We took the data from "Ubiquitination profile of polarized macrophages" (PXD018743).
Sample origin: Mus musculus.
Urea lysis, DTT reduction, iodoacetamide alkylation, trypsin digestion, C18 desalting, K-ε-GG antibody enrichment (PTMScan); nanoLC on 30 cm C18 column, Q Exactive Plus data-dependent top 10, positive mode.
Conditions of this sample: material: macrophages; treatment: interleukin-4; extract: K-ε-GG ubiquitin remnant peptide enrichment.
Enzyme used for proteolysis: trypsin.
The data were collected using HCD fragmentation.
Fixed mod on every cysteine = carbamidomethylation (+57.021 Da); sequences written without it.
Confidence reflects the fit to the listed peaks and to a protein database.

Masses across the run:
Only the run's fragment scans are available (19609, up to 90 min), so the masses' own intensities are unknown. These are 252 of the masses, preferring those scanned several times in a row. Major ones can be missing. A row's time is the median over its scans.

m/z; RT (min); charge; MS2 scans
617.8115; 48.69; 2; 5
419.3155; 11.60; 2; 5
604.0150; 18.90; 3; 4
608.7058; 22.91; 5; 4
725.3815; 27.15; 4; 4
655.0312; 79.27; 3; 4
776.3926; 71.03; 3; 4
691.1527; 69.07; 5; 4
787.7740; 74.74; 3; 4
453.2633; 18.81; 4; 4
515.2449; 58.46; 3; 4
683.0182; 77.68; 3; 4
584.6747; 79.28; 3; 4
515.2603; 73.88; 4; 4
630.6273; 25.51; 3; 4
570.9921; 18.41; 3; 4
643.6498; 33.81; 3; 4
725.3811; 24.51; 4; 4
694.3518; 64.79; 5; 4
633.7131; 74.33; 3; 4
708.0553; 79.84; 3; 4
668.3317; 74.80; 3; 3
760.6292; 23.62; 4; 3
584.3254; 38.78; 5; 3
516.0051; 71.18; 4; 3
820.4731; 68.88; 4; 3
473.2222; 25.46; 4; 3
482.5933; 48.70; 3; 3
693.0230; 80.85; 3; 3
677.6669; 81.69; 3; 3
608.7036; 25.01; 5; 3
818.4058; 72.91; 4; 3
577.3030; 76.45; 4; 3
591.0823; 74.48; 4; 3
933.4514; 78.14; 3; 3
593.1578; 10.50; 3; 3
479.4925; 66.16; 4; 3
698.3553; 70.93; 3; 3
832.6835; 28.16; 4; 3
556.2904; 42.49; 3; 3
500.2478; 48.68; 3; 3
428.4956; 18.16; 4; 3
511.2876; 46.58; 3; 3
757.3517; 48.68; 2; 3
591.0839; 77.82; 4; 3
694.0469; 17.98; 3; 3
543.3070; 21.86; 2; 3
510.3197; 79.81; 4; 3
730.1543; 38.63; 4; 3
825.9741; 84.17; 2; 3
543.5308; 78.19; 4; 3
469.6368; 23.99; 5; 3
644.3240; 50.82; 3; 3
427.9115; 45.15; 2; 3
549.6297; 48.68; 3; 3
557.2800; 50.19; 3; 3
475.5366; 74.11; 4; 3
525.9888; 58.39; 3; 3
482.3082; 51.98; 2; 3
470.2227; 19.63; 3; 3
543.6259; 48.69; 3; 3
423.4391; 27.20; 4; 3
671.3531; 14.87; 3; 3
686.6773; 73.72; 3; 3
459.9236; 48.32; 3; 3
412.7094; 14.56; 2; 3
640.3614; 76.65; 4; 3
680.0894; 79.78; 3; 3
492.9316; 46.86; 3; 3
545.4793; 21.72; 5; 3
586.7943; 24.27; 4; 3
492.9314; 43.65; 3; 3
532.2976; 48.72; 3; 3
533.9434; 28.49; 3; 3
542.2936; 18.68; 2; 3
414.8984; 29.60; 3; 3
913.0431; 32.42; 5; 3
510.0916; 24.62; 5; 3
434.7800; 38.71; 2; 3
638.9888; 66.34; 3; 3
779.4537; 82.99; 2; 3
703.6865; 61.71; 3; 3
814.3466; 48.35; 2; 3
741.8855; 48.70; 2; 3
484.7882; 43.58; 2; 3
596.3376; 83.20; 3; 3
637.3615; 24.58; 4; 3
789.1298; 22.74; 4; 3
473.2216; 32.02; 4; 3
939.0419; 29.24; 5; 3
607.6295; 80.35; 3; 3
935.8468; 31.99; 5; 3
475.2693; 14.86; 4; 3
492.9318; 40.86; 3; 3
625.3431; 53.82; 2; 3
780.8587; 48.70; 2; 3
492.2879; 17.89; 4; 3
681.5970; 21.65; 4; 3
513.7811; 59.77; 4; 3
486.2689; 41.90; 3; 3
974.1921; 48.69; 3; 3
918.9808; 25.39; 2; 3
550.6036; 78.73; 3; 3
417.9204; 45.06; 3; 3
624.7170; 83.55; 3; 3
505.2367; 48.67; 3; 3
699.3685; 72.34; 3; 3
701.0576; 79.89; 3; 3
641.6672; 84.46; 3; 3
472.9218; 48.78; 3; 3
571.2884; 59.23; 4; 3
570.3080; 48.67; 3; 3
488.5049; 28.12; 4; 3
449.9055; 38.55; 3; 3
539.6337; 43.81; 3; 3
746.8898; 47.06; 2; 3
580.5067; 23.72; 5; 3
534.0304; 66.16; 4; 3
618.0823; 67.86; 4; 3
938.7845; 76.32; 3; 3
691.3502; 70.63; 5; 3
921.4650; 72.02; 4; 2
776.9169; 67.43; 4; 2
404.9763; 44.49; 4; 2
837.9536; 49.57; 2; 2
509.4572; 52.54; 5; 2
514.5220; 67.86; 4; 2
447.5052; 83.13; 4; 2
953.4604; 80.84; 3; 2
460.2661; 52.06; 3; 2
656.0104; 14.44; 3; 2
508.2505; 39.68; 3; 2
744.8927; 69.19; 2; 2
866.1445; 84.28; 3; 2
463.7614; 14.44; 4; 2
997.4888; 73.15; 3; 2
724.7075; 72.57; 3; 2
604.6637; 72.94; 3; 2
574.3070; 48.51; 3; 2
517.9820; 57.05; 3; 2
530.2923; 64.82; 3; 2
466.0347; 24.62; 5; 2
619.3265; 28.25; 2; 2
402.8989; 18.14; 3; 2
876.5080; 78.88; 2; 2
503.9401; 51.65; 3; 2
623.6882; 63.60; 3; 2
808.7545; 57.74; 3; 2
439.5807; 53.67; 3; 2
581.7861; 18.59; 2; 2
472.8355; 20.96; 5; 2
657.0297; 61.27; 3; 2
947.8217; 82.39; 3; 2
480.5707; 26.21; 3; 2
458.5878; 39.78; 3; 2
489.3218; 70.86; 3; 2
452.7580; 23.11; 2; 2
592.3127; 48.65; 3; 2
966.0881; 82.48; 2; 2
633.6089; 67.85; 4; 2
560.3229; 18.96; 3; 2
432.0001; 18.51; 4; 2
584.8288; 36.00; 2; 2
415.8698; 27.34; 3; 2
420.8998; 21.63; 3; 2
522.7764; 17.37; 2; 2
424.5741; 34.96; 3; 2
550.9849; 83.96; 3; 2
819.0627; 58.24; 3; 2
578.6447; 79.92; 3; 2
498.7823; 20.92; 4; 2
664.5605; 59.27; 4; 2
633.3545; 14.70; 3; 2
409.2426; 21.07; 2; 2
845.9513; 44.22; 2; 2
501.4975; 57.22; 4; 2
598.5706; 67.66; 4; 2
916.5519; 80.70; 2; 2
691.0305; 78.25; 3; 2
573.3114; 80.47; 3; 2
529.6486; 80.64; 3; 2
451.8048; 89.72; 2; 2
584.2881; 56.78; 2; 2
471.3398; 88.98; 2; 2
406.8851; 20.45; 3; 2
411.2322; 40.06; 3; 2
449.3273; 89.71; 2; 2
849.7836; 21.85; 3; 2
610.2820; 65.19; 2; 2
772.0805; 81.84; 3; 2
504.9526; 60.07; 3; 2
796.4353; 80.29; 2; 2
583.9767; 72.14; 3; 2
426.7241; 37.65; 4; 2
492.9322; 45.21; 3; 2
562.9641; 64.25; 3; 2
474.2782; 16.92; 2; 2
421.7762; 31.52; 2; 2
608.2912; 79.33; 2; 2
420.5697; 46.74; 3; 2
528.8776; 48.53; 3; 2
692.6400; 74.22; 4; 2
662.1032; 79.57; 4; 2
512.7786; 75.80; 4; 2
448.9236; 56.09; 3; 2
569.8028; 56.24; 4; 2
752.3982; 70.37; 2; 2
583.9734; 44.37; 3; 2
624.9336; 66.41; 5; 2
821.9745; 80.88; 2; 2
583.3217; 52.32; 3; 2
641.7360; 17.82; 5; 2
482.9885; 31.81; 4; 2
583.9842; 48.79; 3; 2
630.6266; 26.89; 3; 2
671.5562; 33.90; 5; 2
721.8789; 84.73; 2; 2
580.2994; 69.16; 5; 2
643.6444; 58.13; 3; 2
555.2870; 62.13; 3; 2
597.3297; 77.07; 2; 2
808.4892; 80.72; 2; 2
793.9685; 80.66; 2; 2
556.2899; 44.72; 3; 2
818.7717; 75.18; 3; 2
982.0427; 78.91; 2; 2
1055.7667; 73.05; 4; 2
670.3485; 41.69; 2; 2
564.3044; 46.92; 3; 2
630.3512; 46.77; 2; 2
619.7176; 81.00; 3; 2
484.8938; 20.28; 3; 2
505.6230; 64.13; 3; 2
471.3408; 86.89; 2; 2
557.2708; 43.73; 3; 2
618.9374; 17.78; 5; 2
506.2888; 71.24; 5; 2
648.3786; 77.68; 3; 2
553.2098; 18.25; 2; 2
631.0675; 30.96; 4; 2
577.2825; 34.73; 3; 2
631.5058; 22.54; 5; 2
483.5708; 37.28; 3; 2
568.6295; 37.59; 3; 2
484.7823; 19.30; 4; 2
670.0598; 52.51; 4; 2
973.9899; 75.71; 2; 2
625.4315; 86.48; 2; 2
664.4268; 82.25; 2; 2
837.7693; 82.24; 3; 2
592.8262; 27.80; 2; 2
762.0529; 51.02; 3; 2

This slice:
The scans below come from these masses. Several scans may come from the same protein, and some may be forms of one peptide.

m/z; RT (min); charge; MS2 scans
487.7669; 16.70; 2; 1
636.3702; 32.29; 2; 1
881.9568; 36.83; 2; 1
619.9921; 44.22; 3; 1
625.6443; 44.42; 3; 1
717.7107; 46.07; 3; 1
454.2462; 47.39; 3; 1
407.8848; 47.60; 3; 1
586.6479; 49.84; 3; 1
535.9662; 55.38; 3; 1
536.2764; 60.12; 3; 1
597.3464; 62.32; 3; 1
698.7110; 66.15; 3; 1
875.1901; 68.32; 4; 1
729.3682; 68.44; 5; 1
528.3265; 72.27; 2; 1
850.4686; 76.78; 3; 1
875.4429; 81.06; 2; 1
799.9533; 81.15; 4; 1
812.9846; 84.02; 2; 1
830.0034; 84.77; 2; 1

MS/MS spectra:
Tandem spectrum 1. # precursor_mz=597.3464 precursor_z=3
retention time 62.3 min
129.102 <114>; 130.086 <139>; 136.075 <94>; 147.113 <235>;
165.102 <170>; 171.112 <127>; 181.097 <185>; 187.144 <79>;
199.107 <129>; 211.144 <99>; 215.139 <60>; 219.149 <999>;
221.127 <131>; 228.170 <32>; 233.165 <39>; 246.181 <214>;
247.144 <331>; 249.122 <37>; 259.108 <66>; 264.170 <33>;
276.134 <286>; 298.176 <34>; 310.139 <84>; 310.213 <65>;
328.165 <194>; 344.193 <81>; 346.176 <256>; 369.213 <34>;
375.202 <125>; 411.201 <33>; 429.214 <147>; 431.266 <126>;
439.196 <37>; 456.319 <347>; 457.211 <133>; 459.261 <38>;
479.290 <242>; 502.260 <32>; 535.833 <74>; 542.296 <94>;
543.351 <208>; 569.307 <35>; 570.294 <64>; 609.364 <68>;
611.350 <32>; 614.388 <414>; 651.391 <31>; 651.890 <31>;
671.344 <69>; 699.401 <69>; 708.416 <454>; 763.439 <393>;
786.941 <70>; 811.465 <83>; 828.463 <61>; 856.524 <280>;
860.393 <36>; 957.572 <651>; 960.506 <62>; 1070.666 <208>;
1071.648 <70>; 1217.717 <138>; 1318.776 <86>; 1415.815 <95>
Fragment annotation: y1 +K (147.113); y2 +V (246.181); y4 +PL (456.319); y5 +S (543.351); y6 +A (614.388); y7 +K[GG] (856.524); y8 +T (957.572); y8^2 (479.290); y9 +I (1070.666); y9^2 (535.833); y10 +F (1217.717); y10^2 (609.364); y11 +T (1318.776); y12 +P (1415.815); y12^2 (708.416); b2 +VF (247.144); b3 +Q (375.202); y1-H2O (129.102); y1-NH3 (130.086); y2-H2O (228.170); y12-H2O^2 (699.401); y13-H2O^2 (763.439); a2 (219.149); int(PT-CO) (171.112); int(PT-H2O) (181.097); int(IT-CO) (187.144); int(PT) (199.107); int(PL) (211.144); int(IT) (215.139); int(TF-CO) (221.127); int(TF) (249.122); int(FQ) (276.134); int(SPL) (298.176); int(PLV) (310.213); int(PTF-H2O) (328.165); int(TK[GG]) (344.193); int(PTF) (346.176); int(ASPL) (369.213); int(PTFI) (459.261); int(TK[GG]AS) (502.260)
Putative IDs: {"VFQPTFITK[GG]ASPLVK": "high"}

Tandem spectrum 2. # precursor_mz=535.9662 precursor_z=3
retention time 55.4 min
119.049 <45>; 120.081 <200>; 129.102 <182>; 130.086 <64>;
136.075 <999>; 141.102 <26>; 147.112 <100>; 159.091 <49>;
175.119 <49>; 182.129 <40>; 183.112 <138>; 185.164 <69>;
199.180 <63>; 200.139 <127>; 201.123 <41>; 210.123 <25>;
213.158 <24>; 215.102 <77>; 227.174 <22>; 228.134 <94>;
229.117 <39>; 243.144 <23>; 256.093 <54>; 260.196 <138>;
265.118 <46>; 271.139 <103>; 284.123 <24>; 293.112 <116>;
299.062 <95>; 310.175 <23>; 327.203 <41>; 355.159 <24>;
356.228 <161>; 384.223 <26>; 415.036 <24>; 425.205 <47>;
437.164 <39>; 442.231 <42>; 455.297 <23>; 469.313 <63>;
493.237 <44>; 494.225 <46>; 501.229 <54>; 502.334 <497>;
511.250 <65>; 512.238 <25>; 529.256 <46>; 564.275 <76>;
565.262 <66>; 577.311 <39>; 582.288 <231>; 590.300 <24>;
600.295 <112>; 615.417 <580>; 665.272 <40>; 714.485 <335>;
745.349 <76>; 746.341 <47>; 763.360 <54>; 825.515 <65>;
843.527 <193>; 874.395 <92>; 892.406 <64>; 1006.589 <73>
Fragment annotation: y1 +K (147.112); y2 +L (260.196); y3 +K[GG] (502.334); y4 +I (615.417); y5 +V (714.485); y6 +E (843.527); y7 +Y (1006.589); b2 +QV (228.134); b3 +V (327.203); b4 +D (442.231); b5 +S (529.256); b6 +A (600.295); b7 +Y (763.360); b8 +E (892.406); y1-H2O (129.102); y1-NH3 (130.086); y6-H2O (825.515); b2-H2O (210.123); b3-NH3 (310.175); b4-NH3 (425.205); b5-H2O (511.250); b5-NH3 (512.238); b6-H2O (582.288); b7-H2O (745.349); b8-H2O (874.395); a2 (200.139); int(VI-CO) (185.164); int(EV-CO) (201.123); int(VI) (213.158); int(VD) (215.102); int(EV) (229.117); int(YE-CO) (265.118); int(YE) (293.112); int(IK[GG]) (356.228); int(DSAY) (437.164); int(VIK[GG]) (455.297); int(IK[GG]L) (469.313); imm Y (136.075)
Putative IDs: {"QVVDSAYEVIK[GG]LK": "high"}

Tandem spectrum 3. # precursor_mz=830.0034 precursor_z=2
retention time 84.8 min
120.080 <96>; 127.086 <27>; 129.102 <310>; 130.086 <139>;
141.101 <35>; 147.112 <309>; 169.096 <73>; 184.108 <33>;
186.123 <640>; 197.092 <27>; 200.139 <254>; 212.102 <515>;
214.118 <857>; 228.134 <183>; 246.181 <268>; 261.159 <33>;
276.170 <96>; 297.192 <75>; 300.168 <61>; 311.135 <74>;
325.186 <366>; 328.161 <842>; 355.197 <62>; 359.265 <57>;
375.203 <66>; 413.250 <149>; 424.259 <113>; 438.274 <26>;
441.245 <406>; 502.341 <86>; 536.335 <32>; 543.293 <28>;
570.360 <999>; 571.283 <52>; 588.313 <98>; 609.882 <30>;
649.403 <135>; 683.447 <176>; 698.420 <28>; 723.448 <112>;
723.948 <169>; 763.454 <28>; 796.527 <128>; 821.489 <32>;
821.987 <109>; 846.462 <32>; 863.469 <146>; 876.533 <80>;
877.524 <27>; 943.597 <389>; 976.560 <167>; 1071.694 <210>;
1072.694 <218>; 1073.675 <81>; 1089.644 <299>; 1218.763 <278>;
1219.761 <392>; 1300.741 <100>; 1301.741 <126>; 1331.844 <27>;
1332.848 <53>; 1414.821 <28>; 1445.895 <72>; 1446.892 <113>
Fragment annotation: y1 +K (147.112); y2 +V (246.181); y3 +I (359.265); y5 +PN (570.360); y6 +I (683.447); y7 +I (796.527); y8 +F (943.597); y9 +K (1071.694); y10 +F (1218.763); y10^2 (609.882); y11 +I (1331.844); y12 +N (1445.895); y12^2 (723.448); b2 +NV (214.118); b3 +N (328.161); b4 +I (441.245); b5 +F (588.313); b7 +KF (863.469); b8 +I (976.560); b9 +I (1089.644); b11 +PN (1300.741); y1-H2O (129.102); y1-NH3 (130.086); b2-NH3 (197.092); b3-NH3 (311.135); b5-NH3 (571.283); a2 (186.123); a3 (300.168); a4 (413.250); parent-NH3^2 (821.489); int(PN-CO) (184.108); int(NI-CO) (200.139); int(PN) (212.102); int(NI) (228.134); int(IF) (261.159); int(FK) (276.170); int(IPN) (325.186); int(NIF) (375.203); int(IIPN) (438.274); int(KFII) (502.341); imm F (120.080); y12^2 isotope (723.948); y9 isotope (1072.694); y10 isotope (1219.761); b11 isotope (1301.741); y12 isotope (1446.892)
Putative IDs: {"NVNIFKFIIPNIVK": "high"}

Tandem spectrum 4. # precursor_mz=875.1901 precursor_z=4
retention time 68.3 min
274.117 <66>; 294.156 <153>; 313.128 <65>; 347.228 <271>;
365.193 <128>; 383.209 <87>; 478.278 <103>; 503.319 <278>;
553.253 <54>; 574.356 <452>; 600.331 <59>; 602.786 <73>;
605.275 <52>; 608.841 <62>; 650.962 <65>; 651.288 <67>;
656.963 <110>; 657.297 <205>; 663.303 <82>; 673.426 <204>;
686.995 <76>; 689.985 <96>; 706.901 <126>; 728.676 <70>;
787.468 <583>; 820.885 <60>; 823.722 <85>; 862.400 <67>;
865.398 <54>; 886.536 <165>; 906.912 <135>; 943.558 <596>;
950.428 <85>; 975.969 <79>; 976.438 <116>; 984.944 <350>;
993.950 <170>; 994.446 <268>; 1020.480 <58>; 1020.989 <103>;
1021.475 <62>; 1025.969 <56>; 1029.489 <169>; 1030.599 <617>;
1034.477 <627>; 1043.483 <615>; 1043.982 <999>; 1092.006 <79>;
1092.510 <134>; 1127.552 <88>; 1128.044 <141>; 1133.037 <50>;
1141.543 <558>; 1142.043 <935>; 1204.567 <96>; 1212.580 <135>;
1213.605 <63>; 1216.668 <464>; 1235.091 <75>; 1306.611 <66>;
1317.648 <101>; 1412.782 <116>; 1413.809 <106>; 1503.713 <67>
Fragment annotation: y3 +SLK (347.228); y5 +GV (503.319); y6 +A (574.356); y7 +V (673.426); y8 +N (787.468); y9 +V (886.536); y10 +G (943.558); y11 +S (1030.599); y12 +W (1216.668); y12^2 (608.841); y14 +PV (1412.782); y14^2 (706.901); b3 +GVH (294.156); b4 +A (365.193); b5 +L (478.278); b8 +SCH (862.400); b10^2 +GW (553.253); b11 +V (1204.567); b11^2 (602.786); b12 +L (1317.648); b14 +GE (1503.713); b15^2 +H (820.885); b17^2 +GD (906.912); b18^2 +S (950.428); b19^2 +S (993.950); b20^2 +V (1043.483); b21^2 +P (1092.006); b22^2 +V (1141.543); b25^2 +WSG (1306.611); y12-NH3^2 (600.331); b19-H2O^2 (984.944); b20-H2O^2 (1034.477); int(WS) (274.117); int(PVW) (383.209); b19^2 isotope (994.446); b20^2 isotope (1043.982); b21^2 isotope (1092.510); b22^2 isotope (1142.043)
Putative IDs: {"GVHALSCHGWVLGEHGDSSVPVWSGVNVAGVSLK": "high"}

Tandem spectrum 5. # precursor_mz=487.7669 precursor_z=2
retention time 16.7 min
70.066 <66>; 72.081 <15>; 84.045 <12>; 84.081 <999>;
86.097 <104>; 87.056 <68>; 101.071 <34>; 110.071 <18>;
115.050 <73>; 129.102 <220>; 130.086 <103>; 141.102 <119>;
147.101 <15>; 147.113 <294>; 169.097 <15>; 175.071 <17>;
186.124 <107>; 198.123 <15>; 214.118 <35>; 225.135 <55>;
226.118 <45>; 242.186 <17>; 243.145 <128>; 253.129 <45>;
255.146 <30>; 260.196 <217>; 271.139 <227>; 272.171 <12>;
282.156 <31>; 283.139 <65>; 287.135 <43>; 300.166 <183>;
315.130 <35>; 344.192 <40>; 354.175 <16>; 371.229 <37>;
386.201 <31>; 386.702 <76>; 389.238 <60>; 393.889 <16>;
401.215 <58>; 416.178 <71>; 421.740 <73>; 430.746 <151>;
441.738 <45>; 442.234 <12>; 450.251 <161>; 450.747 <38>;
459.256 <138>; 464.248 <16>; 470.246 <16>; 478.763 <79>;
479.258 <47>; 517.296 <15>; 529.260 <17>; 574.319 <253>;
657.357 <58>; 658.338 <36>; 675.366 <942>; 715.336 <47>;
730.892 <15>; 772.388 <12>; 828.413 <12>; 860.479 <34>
Fragment annotation: y1 +K (147.113); y2 +L (260.196); y3 +E (389.238); y4 +Q (517.296); y5 +G (574.319); y6 +T (675.366); y7^2 +K[GG] (459.256); b2 +GK[GG] (300.166); b3 +T (401.215); b6 +GQE (715.336); b7 +L (828.413); y1-H2O (129.102); y1-NH3 (130.086); y2-H2O (242.186); y3-H2O (371.229); y6-H2O (657.357); y6-NH3 (658.338); y7-H2O^2 (450.251); y7-NH3^2 (450.747); b2-H2O (282.156); b2-NH3 (283.139); a2 (272.171); parent-H2O^2 (478.763); parent-NH3^2 (479.258); int(TGQ) (287.135); int(GQE) (315.130); int(K[GG]T) (344.192); int(TGQE) (416.178); imm E-H2O (84.045); imm K-NH3 (84.081); imm L/I (86.097); imm Q (101.071)
Putative IDs: {"GK[GG]TGQELK": "high"}

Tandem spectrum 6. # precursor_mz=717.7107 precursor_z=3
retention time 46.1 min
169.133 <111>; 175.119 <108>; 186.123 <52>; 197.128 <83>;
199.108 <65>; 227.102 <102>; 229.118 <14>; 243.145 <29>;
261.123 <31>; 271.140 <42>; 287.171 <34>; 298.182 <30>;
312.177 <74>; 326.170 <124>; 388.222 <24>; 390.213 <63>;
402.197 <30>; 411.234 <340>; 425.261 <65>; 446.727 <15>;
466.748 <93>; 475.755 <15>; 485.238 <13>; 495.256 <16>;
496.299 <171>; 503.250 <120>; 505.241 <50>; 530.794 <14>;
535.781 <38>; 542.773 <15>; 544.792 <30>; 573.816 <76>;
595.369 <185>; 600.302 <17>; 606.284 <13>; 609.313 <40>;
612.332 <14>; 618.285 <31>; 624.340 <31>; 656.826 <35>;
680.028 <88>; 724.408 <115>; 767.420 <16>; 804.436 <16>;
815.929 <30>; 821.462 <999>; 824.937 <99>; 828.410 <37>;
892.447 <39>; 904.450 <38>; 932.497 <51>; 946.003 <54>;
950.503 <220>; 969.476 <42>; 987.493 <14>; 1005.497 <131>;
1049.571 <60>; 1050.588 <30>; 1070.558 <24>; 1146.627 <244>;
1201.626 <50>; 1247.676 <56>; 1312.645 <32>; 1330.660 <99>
Fragment annotation: y1 +R (175.119); y2 +H (312.177); y3 +I (425.261); y4 +A (496.299); y5 +V (595.369); y6 +E (724.408); y7 +P (821.462); y7^2 (411.234); y8 +E (950.503); y8^2 (475.755); y9 +V (1049.571); y10 +P (1146.627); y10^2 (573.816); y11 +T (1247.676); y11^2 (624.340); y14^2 +TGK (767.420); y15^2 +D (824.937); y16^2 +K[GG] (946.003); y17^3 +F (680.028); b2 +[Acetyl]-AF (261.123); b4 +K[GG]D (618.285); b7 +TGK (904.450); b8 +T (1005.497); b8^2 (503.250); b10 +PV (1201.626); b11 +E (1330.660); b14^2 +PEV (828.410); y7-NH3 (804.436); y8-H2O (932.497); y8-H2O^2 (466.748); y15-H2O^2 (815.929); b8-H2O (987.493); b9-H2O^2 (542.773); b11-H2O (1312.645); b11-H2O^2 (656.826); int(PV-CO) (169.133); int(GK) (186.123); int(PV) (197.128); int(TP) (199.108); int(EP) (227.102); int(VE) (229.118); int(TGK) (287.171); int(PVE) (326.170); int(FK[GG]) (390.213); int(DTGK) (402.197); int(FK[GG]D) (505.241); int(FK[GG]DT) (606.284)
Putative IDs: {"[Acetyl]-AFK[GG]DTGKTPVEPEVAIHR": "high"}

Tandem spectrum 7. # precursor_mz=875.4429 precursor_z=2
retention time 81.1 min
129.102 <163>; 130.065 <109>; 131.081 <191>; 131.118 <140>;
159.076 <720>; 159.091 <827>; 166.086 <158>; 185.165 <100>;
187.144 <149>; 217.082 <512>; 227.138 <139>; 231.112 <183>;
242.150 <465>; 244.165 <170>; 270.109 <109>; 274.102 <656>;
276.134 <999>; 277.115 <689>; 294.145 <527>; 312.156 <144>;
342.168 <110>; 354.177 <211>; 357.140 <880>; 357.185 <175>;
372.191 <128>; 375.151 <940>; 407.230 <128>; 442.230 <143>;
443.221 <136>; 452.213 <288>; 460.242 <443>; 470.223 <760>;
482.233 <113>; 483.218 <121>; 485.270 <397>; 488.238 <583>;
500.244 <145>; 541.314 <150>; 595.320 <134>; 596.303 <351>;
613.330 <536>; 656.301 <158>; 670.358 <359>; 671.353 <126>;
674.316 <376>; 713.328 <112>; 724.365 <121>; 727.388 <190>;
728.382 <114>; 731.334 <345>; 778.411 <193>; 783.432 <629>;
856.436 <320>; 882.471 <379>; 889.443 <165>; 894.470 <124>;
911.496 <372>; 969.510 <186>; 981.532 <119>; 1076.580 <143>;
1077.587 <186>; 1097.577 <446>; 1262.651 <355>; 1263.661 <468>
Fragment annotation: y1 +F (166.086); y2 +Q (294.145); y3 +L (407.230); y5 +K[GG]E (778.411); y8 +GIQ (1076.580); y9 +W (1262.651); b2 +SA (159.076); b3 +D (274.102); b4 +T (375.151); b5 +L (488.238); b6 +W (674.316); b7 +G (731.334); y2-H2O (276.134); y2-NH3 (277.115); y6-NH3 (889.443); b4-H2O (357.140); b5-H2O (470.223); b6-H2O (656.301); b7-H2O (713.328); a2 (131.081); a5 (460.242); int(DT) (217.082); int(IQ) (242.150); int(QK[GG]E-H2O) (482.233); int(K[GG]EL) (485.270); int(QK[GG]E) (500.244); int(IQK[GG]E) (613.330); imm W (159.091); y8 isotope (1077.587); y9 isotope (1263.661)
Putative IDs: {"SADTLWGIQK[GG]ELQF": "high"}

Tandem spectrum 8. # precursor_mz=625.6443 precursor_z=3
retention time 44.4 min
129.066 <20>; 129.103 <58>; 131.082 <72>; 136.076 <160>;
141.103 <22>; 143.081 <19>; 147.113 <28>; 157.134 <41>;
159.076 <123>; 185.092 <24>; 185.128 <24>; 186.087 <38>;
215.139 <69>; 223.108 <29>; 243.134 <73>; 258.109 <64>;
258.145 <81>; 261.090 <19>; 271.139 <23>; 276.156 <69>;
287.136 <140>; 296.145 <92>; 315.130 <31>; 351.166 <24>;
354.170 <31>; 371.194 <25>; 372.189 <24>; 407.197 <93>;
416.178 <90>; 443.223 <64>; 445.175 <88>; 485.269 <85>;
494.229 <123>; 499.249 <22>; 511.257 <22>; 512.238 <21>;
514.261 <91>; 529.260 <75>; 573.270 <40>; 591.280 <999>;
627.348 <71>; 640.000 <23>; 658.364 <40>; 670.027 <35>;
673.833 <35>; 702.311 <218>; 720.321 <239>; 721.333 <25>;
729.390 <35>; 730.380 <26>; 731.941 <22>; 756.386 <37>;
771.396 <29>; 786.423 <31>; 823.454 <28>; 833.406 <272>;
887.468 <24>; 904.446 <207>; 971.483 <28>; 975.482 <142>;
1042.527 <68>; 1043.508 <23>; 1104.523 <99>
Fragment annotation: y1 +K (147.113); y2 +E (276.156); y3 +M (407.197); y4 +S (494.229); y5 +P (591.280); y5^2 (296.145); y6 +E (720.321); y7 +L (833.406); y8 +A (904.446); y9 +A (975.482); y10 +E (1104.523); y11^2 +K[GG] (673.833); y12^2 +L (730.380); b2 +TG (159.076); b3 +Q (287.136); b4 +E (416.178); b5 +L (529.260); b6 +K[GG] (771.396); b8 +EA (971.483); b9 +A (1042.527); y1-H2O (129.103); y2-H2O (258.145); y5-H2O (573.270); y6-H2O (702.311); b5-H2O (511.257); b5-NH3 (512.238); a2 (131.082); int(AA) (143.081); int(AL-CO) (157.134); int(PS) (185.092); int(AL) (185.128); int(GQ) (186.087); int(EL-CO) (215.139); int(EL) (243.134); int(QE) (258.109); int(ME) (261.090); int(GQE) (315.130); int(QEL) (371.194); int(K[GG]E) (372.189); int(K[GG]EA) (443.223); int(EPSM) (445.175); int(ELK[GG]) (485.269); int(K[GG]EAA) (514.261)
Putative IDs: {"TGQELK[GG]EAALEPSMEK": "high"}

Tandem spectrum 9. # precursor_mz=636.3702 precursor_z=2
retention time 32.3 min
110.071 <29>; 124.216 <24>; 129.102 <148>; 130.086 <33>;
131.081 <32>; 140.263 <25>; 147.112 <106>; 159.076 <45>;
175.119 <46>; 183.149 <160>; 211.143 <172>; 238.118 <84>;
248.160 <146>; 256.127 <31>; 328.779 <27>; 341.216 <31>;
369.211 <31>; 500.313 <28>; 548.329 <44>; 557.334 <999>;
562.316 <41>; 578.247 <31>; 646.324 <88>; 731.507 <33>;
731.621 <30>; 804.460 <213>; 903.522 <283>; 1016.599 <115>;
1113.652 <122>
Fragment annotation: y1 +K (147.112); y2 +T (248.160); y5 +NSI (562.316); y6 +K[GG] (804.460); y7 +V (903.522); y8 +L (1016.599); y9 +P (1113.652); y9^2 (557.334); b2 +AS (159.076); b3 +P (256.127); b4 +L (369.211); y1-H2O (129.102); y1-NH3 (130.086); y9-H2O^2 (548.329); b3-H2O (238.118); a2 (131.081); a4 (341.216); int(PL-CO) (183.149); int(PL) (211.143)
Putative IDs: {"ASPLVK[GG]NSITK": "high"}

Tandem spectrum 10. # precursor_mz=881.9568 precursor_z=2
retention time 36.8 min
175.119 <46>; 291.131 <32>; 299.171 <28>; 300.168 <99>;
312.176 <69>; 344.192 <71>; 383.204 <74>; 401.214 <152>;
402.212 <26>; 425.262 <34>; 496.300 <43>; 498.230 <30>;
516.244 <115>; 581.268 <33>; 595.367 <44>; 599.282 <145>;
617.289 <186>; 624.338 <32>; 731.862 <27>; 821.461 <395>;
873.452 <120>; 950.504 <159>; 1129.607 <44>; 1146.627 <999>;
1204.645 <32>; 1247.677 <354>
Relative to scan 6, the neutral mass is about 388.21 Da lighter. Recurring here: that scan's y3, y4, y5, y7, y8, y10, y11 and y11^2. Shifted by that mass: that scan's b7 to 516.244 (b4 here), b8 to 617.289 (b5 here).
Fragment annotation: y1 +R (175.119); y2 +H (312.176); y3 +I (425.262); y4 +A (496.300); y5 +V (595.367); y7 +PE (821.461); y8 +E (950.504); y10 +PV (1146.627); y11 +T (1247.677); y11^2 (624.338); b4 (516.244); b5 +T (617.289); y10-NH3 (1129.607); b4-H2O (498.230); b5-H2O (599.282); parent-NH3^2 (873.452); int(GK[GG]) (300.168); int(K[GG]T) (344.192); int(TGK[GG]-H2O) (383.204); int(TGK[GG]) (401.214)
Putative IDs: {"DTGK[GG]TPVEPEVAIHR": "high"}

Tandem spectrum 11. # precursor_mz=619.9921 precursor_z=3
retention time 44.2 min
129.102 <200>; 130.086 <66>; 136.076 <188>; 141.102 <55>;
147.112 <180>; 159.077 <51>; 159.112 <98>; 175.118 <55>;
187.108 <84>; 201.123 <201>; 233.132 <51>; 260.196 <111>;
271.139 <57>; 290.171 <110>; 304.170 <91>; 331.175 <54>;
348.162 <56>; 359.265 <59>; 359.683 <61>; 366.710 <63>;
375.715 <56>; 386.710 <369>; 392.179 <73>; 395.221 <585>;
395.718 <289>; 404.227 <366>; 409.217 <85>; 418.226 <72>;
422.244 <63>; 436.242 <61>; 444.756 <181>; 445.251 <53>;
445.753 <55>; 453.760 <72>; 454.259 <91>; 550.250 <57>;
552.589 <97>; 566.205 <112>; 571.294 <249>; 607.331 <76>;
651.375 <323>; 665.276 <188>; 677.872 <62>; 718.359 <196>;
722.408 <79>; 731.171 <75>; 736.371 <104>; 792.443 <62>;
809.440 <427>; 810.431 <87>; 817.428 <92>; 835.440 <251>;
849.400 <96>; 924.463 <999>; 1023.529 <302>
Fragment annotation: y1 +K (147.112); y2 +I (260.196); y3 +V (359.265); y5 +YE (651.375); y6 +A (722.408); y7 +S (809.440); y8 +D (924.463); y9 +V (1023.529); b5 (736.371); b6 +V (835.440); b6^2 (418.226); y1-H2O (129.102); y1-NH3 (130.086); b3-H2O (348.162); b5-H2O (718.359); b5-H2O^2 (359.683); b6-H2O (817.428); b6-H2O^2 (409.217); a2 (201.123); int(SA) (159.077); int(YEV) (392.179); int(VHK[GG]Q) (607.331); imm Y (136.076)
Putative IDs: {"EVHK[GG]QVVDSAYEVIK": "high"}

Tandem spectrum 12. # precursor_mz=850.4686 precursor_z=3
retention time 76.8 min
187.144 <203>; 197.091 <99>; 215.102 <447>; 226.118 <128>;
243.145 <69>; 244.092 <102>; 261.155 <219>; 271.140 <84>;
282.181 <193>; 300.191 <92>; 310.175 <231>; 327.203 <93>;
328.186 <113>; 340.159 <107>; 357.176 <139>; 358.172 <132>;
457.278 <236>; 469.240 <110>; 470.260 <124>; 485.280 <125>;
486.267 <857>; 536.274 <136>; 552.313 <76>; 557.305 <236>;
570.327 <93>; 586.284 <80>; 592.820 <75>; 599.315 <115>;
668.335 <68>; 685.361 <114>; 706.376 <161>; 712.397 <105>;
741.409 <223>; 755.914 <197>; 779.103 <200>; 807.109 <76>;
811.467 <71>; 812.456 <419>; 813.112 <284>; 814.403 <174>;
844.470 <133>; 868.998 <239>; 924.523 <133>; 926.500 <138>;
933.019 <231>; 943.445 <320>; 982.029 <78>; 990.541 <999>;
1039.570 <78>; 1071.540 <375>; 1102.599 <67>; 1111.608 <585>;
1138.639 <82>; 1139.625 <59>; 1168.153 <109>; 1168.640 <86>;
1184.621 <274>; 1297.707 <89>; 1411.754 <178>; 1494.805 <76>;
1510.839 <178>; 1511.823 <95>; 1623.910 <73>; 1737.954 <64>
Fragment annotation: y2 +NK (261.155); y4 +PQ (486.267); y5 +A (557.305); y7 +EQ (814.403); y8 +E (943.445); y9 +K (1071.540); y9^2 (536.274); y10 +L (1184.621); y10^2 (592.820); y11 +L (1297.707); y12 +N (1411.754); y12^2 (706.376); y13 +V (1510.839); y13^2 (755.914); y14 +I (1623.910); y14^2 (812.456); y15^2 +L (868.998); y17^2 +DQ (990.541); y18^2 +K[GG] (1111.608); y18^3 (741.409); y19^2 +L (1168.153); y19^3 (779.103); b2 +[Acetyl]-AT (215.102); b3 +L (328.186); b4 +K[GG] (570.327); b7 +DQL (926.500); b8 +I (1039.570); b9 +V (1138.639); b15^2 (933.019); y2-H2O (243.145); y4-NH3 (469.240); y17-NH3^2 (982.029); y18-H2O^2 (1102.599); b2-H2O (197.091); b3-H2O (310.175); b4-H2O (552.313); a3 (300.191); parent-H2O^3 (844.470); int(PQ) (226.118); int(DQ) (244.092); int(IVN) (327.203); int(PQN) (340.159); int(DQL) (357.176); int(K[GG]D) (358.172); int(TLK[GG]) (457.278); int(DQLI) (470.260); int(LK[GG]DQ) (599.315)
Putative IDs: {"[Acetyl]-ATLK[GG]DQLIVNLLKEEQAPQNK": "high"}

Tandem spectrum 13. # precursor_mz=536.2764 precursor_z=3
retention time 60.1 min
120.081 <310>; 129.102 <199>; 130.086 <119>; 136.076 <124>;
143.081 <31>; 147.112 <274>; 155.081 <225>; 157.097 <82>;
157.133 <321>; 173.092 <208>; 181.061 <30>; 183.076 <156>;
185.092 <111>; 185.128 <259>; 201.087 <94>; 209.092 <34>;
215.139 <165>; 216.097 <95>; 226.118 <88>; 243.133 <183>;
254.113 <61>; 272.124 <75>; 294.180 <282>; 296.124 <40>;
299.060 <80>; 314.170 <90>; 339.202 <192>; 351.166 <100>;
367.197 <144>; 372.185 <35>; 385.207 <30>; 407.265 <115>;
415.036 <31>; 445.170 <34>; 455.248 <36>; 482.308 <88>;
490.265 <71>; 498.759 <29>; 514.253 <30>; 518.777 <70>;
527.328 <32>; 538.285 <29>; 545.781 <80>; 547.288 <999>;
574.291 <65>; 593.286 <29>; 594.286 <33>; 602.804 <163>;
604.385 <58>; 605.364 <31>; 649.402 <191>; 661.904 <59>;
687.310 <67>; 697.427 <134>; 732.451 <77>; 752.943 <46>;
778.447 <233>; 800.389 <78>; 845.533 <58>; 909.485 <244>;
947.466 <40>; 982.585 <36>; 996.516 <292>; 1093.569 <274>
Fragment annotation: y1 +K (147.112); y2 +F (294.180); y3 +I (407.265); y4 +K[GG] (649.402); y5 +E (778.447); y6 +M (909.485); y6^2 (455.248); y7 +S (996.516); y7^2 (498.759); y8 +P (1093.569); y8^2 (547.288); b2 +EA (201.087); b3 +A (272.124); b4 +L (385.207); b5 +E (514.253); y1-H2O (129.102); y1-NH3 (130.086); y8-H2O^2 (538.285); y9-H2O^2 (602.804); b2-H2O (183.076); b3-H2O (254.113); b4-H2O (367.197); b6-H2O (593.286); a2 (173.092); int(AA) (143.081); int(PS-CO) (157.097); int(AL-CO) (157.133); int(PS) (185.092); int(AL) (185.128); int(LE-CO) (215.139); int(LE) (243.133); int(ALE) (314.170); int(EK[GG]) (372.185); int(PSMEK[GG]) (687.310); imm F (120.081)
Putative IDs: {"EAALEPSMEK[GG]IFK": "high"}

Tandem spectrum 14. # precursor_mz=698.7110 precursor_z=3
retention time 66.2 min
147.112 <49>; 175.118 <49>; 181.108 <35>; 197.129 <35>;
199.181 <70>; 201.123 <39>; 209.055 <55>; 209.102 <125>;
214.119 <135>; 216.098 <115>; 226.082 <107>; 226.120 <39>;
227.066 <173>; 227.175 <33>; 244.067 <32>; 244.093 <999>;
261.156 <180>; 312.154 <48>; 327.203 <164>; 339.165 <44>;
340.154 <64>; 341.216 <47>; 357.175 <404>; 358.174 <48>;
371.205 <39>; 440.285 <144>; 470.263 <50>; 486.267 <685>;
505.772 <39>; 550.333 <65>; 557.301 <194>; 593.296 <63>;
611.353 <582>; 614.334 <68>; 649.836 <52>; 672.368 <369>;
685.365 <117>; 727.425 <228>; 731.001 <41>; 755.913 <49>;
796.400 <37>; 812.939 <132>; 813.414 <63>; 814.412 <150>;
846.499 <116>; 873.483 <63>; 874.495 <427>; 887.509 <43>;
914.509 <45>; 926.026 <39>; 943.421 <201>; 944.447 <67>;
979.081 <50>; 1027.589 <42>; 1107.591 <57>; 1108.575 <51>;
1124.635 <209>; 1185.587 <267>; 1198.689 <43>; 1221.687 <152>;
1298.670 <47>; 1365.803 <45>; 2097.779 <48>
Compared with scan 12, this peptide measures about 455.27 Da lighter. Recurring here: scan 12's y2, y4, y5 and y7.
Fragment annotation: y1 +K (147.112); y2 +N (261.156); y4 +PQ (486.267); y5 +A (557.301); y6 +Q (685.365); y7 +E (814.412); y9 +K[GG]E (1185.587); y9^2 (593.296); y10 +L (1298.670); y10^2 (649.836); y13^2 +VNL (812.939); y15^2 +LI (926.026); b2 +DQ (244.093); b3 +L (357.175); b4 +I (470.263); y3-H2O (371.205); y7-H2O (796.400); b2-H2O (226.082); b2-NH3 (227.066); b3-H2O (339.165); b3-NH3 (340.154); a2 (216.098); int(LI-CO) (199.181); int(VN) (214.119); int(PQ) (226.120); int(LI) (227.175); int(IVN) (327.203); int(NLL) (341.216); int(LIVN) (440.285)
Putative IDs: {"DQLIVNLLK[GG]EEQAPQNK": "high"}

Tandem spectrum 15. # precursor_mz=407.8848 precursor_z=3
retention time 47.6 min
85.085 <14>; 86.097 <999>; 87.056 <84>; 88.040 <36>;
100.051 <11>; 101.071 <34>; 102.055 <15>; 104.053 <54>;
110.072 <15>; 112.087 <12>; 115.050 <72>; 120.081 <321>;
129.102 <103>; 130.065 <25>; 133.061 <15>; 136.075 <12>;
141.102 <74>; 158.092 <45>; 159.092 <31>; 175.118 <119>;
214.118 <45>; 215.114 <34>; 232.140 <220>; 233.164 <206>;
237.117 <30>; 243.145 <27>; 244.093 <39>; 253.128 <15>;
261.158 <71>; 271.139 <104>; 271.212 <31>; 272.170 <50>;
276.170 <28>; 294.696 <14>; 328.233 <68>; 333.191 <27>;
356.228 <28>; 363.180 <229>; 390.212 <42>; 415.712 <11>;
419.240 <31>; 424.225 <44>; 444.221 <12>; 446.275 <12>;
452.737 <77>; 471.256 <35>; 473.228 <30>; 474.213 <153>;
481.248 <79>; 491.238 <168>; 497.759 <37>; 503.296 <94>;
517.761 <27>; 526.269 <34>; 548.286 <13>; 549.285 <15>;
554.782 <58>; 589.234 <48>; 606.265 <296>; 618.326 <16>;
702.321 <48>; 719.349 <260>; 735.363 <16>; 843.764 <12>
Fragment annotation: y1 +R (175.118); y2 +G (232.140); y3 +M (363.180); y4 +Q (491.238); y5 +D (606.265); y6 +I (719.349); y7^2 +K[GG] (481.248); y8^2 +F (554.782); b2 +IF (261.158); b3 +K[GG] (503.296); y1-NH3 (158.092); y2-NH3 (215.114); y4-H2O (473.228); y4-NH3 (474.213); y5-NH3 (589.234); y6-NH3 (702.321); b2-H2O (243.145); a2 (233.164); int(DQ) (244.093); int(K[GG]I-CO) (328.233); int(K[GG]I) (356.228); int(FK[GG]) (390.212); int(K[GG]ID) (471.256); int(FK[GG]ID) (618.326); imm L/I (86.097); imm D (88.040); imm Q (101.071); imm M (104.053); imm R-NH3 (112.087); imm F (120.081)
Putative IDs: {"IFK[GG]IDQMGR": "high"}

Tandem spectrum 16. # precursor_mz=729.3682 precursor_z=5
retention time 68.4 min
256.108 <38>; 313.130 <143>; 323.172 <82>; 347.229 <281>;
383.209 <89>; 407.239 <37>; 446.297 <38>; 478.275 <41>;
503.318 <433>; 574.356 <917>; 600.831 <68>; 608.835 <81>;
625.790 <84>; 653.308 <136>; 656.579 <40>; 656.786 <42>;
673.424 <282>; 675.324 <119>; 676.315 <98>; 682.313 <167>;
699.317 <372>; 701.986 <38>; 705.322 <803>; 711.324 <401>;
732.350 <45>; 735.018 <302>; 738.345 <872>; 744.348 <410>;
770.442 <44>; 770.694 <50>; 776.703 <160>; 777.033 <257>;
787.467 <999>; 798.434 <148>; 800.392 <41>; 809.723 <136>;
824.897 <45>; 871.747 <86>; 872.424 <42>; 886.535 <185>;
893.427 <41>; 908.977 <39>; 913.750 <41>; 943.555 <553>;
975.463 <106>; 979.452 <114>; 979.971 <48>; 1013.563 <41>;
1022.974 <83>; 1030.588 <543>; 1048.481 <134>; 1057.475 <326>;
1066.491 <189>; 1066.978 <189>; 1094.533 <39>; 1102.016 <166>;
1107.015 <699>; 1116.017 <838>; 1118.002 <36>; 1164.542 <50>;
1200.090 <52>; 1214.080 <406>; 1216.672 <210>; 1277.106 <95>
Relative to scan 4, the neutral mass is about 145.07 Da heavier. The peaks in common include that scan's y6, y7, y8, y9, y10, y11, y12 and y12^2. Shifted by that mass, divided by the ion's charge: that scan's b10^2 to 625.790 (b11^2 here), b11^2 to 675.324 (b12^2 here), b15^2 to 893.427 (b16^2 here), b17^2 to 979.452 (b18^2 here), b18^2 to 1022.974 (b19^2 here).
Fragment annotation: y3 +SLK (347.229); y4 +V (446.297); y5 +G (503.318); y6 +A (574.356); y7 +V (673.424); y8 +N (787.467); y9 +V (886.535); y10 +G (943.555); y11 +S (1030.588); y12 +W (1216.672); y12^2 (608.835); b4 (407.239); b5 +A (478.275); b11^2 (625.790); b12^2 +V (675.324); b15^2 +LGE (824.897); b16^2 +H (893.427); b18^2 +GD (979.452); b18^3 (653.308); b19^2 +S (1022.974); b19^3 (682.313); b20^2 +S (1066.491); b20^3 (711.324); b21^2 +V (1116.017); b21^3 (744.348); b22^2 +P (1164.542); b22^3 (776.703); b23^2 +V (1214.080); b23^3 (809.723); b24^3 +W (871.747); y8-NH3 (770.442); y11-NH3 (1013.563); b20-H2O^2 (1057.475); b21-H2O^2 (1107.015); int(PVW) (383.209); b22^3 isotope (777.033)
Putative IDs: {"LGVHALSCHGW[Dioxidation]VLGEHGDSSVPVWSGVNVAGVSLK": "medium"}

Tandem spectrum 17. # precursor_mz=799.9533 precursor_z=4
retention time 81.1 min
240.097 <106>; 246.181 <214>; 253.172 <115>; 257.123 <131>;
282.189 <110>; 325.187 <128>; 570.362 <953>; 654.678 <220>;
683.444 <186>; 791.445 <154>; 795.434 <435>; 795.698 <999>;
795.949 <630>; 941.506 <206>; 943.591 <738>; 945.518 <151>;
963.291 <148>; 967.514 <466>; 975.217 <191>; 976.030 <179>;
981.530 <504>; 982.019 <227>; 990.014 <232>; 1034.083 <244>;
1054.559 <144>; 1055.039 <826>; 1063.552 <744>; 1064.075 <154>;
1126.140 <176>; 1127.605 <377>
Compared with scan 3, the neutral mass is about 1537.79 Da heavier. Recurring here: that scan's y2, y5, y6 and y8.
Fragment annotation: y2 +VK (246.181); y5 +PNI (570.362); y6 +I (683.444); y8 +FI (943.591); b2 +QQ (257.123); b17^2 (990.014); b18^2 +F (1063.552); b19^2 +K (1127.605); b2-NH3 (240.097); b18-H2O^2 (1054.559); b18-NH3^2 (1055.039); parent-NH3^4 (795.698); int(IPN) (325.187); parent-NH3^4 isotope (795.949)
Putative IDs: {"QQEGESRLNLVQRNVNIFKFIIPNIVK": "fairly high"}

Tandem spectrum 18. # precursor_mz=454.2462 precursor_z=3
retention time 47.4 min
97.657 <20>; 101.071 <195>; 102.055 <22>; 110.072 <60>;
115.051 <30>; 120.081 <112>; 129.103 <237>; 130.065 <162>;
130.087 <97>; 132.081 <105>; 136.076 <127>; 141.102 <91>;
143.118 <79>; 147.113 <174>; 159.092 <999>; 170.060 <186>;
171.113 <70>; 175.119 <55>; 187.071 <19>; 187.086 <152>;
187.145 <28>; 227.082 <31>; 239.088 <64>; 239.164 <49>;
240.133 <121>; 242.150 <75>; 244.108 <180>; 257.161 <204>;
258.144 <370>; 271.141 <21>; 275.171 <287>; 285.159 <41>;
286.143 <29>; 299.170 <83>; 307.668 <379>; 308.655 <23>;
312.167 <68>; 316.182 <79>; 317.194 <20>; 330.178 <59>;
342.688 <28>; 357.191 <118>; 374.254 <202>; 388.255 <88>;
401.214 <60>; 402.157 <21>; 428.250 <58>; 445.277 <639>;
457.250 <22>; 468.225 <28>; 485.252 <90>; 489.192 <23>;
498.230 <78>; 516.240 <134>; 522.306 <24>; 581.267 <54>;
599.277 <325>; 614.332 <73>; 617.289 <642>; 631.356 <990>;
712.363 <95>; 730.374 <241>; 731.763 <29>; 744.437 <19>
Fragment annotation: y1 +K (147.113); y2 +Q (275.171); y3 +I (388.255); y4 +G (445.277); y5 +W (631.356); y5^2 (316.182); y6 +L (744.437); b2 +K[GG]S (330.178); b3 +A (401.214); b4 +D (516.240); b5 +T (617.289); b6 +L (730.374); y1-H2O (129.103); y1-NH3 (130.087); y2-H2O (257.161); y2-NH3 (258.144); y4-NH3 (428.250); y5-NH3 (614.332); y5-NH3^2 (307.668); b2-H2O (312.167); b4-H2O (498.230); b5-H2O (599.277); b6-H2O (712.363); int(GI-CO) (143.118); int(GI) (171.113); int(AD) (187.071); int(IQ) (242.150); int(WG) (244.108); int(GIQ) (299.170); int(LWG) (357.191); int(WGIQ) (485.252); imm Q (101.071); imm W (159.092)
Putative IDs: {"K[GG]SADTLWGIQK": "high"}

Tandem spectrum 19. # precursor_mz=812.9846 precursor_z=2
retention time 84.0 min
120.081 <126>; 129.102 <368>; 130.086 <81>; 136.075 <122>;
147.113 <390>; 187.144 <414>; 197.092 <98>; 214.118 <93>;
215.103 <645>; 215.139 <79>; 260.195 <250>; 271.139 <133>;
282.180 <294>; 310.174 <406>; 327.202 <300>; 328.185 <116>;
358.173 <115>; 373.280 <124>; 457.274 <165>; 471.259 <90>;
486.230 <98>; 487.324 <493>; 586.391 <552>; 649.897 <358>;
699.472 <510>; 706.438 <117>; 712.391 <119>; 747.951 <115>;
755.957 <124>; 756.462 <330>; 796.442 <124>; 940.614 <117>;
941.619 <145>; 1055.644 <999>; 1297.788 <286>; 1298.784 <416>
Relative to scan 12, the neutral mass is about 924.43 Da lighter. The peaks in common include that scan's b2 and b3. Shifted by that mass: that scan's y9 to 147.113 (y1 here), y10 to 260.195 (y2 here), y11 to 373.280 (y3 here), y12 to 487.324 (y4 here), y14 to 699.472 (y6 here).
Fragment annotation: y1 +K (147.113); y2 +L (260.195); y3 +L (373.280); y4 +N (487.324); y5 +V (586.391); y6 +I (699.472); y8 +QL (940.614); y9 +D (1055.644); y10 +K[GG] (1297.788); y12^2 +TL (756.462); b2 +[Acetyl]-AT (215.103); b3 +L (328.185); y1-H2O (129.102); y1-NH3 (130.086); y12-NH3^2 (747.951); b2-H2O (197.092); b3-H2O (310.174); int(TL-CO) (187.144); int(VN) (214.118); int(TL) (215.139); int(IVN) (327.202); int(K[GG]D) (358.173); int(TLK[GG]) (457.274); int(LK[GG]D) (471.259); int(K[GG]DQ) (486.230); y10 isotope (1298.784)
Putative IDs: {"[Acetyl]-ATLK[GG]DQLIVNLLK": "high"}

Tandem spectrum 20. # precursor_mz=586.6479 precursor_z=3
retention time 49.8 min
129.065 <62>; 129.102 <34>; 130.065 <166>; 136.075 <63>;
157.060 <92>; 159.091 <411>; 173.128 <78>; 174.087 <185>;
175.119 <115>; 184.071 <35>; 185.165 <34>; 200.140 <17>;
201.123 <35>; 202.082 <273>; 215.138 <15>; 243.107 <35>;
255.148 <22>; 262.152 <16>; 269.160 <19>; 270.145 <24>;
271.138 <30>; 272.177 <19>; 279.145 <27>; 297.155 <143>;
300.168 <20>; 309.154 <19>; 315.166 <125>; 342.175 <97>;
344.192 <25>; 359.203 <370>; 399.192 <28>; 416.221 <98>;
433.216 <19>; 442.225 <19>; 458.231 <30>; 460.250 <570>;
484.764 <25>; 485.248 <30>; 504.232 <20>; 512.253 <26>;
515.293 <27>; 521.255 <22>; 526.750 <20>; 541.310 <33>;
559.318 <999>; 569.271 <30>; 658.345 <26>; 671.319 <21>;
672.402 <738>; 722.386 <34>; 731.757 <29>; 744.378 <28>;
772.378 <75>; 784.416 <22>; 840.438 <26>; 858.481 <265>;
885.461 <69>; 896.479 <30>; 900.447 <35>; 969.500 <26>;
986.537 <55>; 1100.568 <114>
Fragment annotation: y1 +R (175.119); y2 +S (262.152); y3 +P (359.203); y4 +T (460.250); y5 +V (559.318); y6 +L (672.402); y7 +W (858.481); y8 +Q (986.537); y11^2 +TK[GG]N (722.386); b2 +NS (202.082); b3 +I (315.166); b5 +TK[GG] (658.345); b7 +NQ (900.447); y3-NH3 (342.175); y5-H2O (541.310); y8-H2O^2 (484.764); b2-H2O (184.071); b3-H2O (297.155); a2 (174.087); int(SI-CO) (173.128); int(SI) (201.123); int(IT) (215.138); int(NQ) (243.107); int(WL-CO) (272.177); int(WL) (300.168); int(TK[GG]) (344.192); int(TK[GG]N) (458.231); int(K[GG]NQ) (485.248); imm W (159.091)
Putative IDs: {"NSITK[GG]NQWLVTPSR": "high"}

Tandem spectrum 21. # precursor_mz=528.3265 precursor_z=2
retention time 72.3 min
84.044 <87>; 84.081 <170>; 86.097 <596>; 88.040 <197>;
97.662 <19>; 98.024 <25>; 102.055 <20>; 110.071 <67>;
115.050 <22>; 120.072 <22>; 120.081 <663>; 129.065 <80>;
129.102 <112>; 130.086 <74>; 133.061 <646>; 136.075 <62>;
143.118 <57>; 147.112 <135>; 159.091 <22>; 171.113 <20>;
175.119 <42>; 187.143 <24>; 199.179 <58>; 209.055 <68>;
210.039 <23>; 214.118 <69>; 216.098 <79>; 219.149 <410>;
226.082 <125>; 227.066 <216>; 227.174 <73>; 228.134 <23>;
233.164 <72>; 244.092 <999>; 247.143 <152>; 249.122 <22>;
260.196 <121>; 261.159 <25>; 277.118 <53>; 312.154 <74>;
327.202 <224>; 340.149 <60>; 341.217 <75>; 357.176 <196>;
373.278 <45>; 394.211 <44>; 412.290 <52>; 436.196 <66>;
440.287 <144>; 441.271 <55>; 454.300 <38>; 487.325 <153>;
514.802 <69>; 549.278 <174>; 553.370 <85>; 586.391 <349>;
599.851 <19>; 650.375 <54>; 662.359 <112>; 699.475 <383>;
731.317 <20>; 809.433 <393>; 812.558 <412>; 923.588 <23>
Against scan 14, this peptide measures about 1038.47 Da lighter. Recurring here: that scan's b2, b3 and y1. Shifted by that mass: scan 14's y10 to 260.196 (y2 here).
Fragment annotation: y1 +K (147.112); y2 +L (260.196); y3 +L (373.278); y4 +N (487.325); y5 +V (586.391); y6 +I (699.475); y7 +L (812.558); b2 +DQ (244.092); b3 +L (357.176); y1-H2O (129.102); y1-NH3 (130.086); y8-NH3 (923.588); b2-H2O (226.082); b2-NH3 (227.066); b3-NH3 (340.149); a1 (88.040); a2 (216.098); int(LI-CO) (199.179); int(VN) (214.118); int(LI) (227.174); int(NL) (228.134); int(IVN) (327.202); int(NLL) (341.217); int(LIVN) (440.287); int(QLIV) (454.300); imm Q-NH3 (84.044); imm K-NH3 (84.081); imm L/I (86.097)
Putative IDs: {"DQLIVNLLK": "high"}
Probably mixed in: FVFLLCTR, charge 2, m/z 528.29; its peaks: y1 (175.119); b2 (247.143); b3 (394.211); y3 (436.196); y4 (549.278); y5 (662.359); y6 (809.433)

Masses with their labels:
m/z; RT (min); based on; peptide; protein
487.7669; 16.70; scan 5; GK[GG]TGQELK; Ghitm
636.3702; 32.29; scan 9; ASPLVK[GG]NSITK; Ghitm
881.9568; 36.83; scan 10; DTGK[GG]TPVEPEVAIHR; Rps20
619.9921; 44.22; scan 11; EVHK[GG]QVVDSAYEVIK; Ldha
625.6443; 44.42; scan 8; TGQELK[GG]EAALEPSMEK; Ghitm
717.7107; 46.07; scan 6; [Acetyl]-AFK[GG]DTGKTPVEPEVAIHR; Rps20
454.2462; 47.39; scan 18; K[GG]SADTLWGIQK; Ldha
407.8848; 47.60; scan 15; IFK[GG]IDQMGR; Ghitm
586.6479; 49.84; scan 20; NSITK[GG]NQWLVTPSR; Ghitm
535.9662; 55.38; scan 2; QVVDSAYEVIK[GG]LK; Ldha
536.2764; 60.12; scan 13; EAALEPSMEK[GG]IFK; Ghitm
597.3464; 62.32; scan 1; VFQPTFITK[GG]ASPLVK; Ghitm
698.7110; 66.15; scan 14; DQLIVNLLK[GG]EEQAPQNK; Ldha
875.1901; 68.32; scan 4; GVHALSCHGWVLGEHGDSSVPVWSGVNVAGVSLK; Ldha
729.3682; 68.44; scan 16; LGVHALSCHGW[Dioxidation]VLGEHGDSSVPVWSGVNVAGVSLK (uncertain); Ldha, if the peptide is right
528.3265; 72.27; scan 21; DQLIVNLLK; Ldha
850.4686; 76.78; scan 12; [Acetyl]-ATLK[GG]DQLIVNLLKEEQAPQNK; Ldha
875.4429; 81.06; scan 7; SADTLWGIQK[GG]ELQF; Ldha
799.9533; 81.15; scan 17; QQEGESRLNLVQRNVNIFKFIIPNIVK; Ldha
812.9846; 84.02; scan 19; [Acetyl]-ATLK[GG]DQLIVNLLK; Ldha
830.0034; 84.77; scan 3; NVNIFKFIIPNIVK; Ldha

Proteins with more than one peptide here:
- Scans 1, 5, 8, 9, 13, 15 and 20: 7 peptides of Growth hormone-inducible transmembrane protein (Ghitm, Q91VC9). These scans cover residues 16-44 and 57-83 of its 346 residues.
- Scans 2, 3, 4, 7, 11, 12, 14, 17, 18, 19 and 21: 11 peptides of L-lactate dehydrogenase A chain (Ldha, P06151). These scans cover residues 2-22, 100-126, 179-212, 229-245 and 318-332 of its 332 residues. Scan 16 may belong here too.
- Scans 6 and 10: 2 peptides of Small ribosomal subunit protein uS10 (Rps20, P60867). These scans cover residues 2-19 of its 119 residues.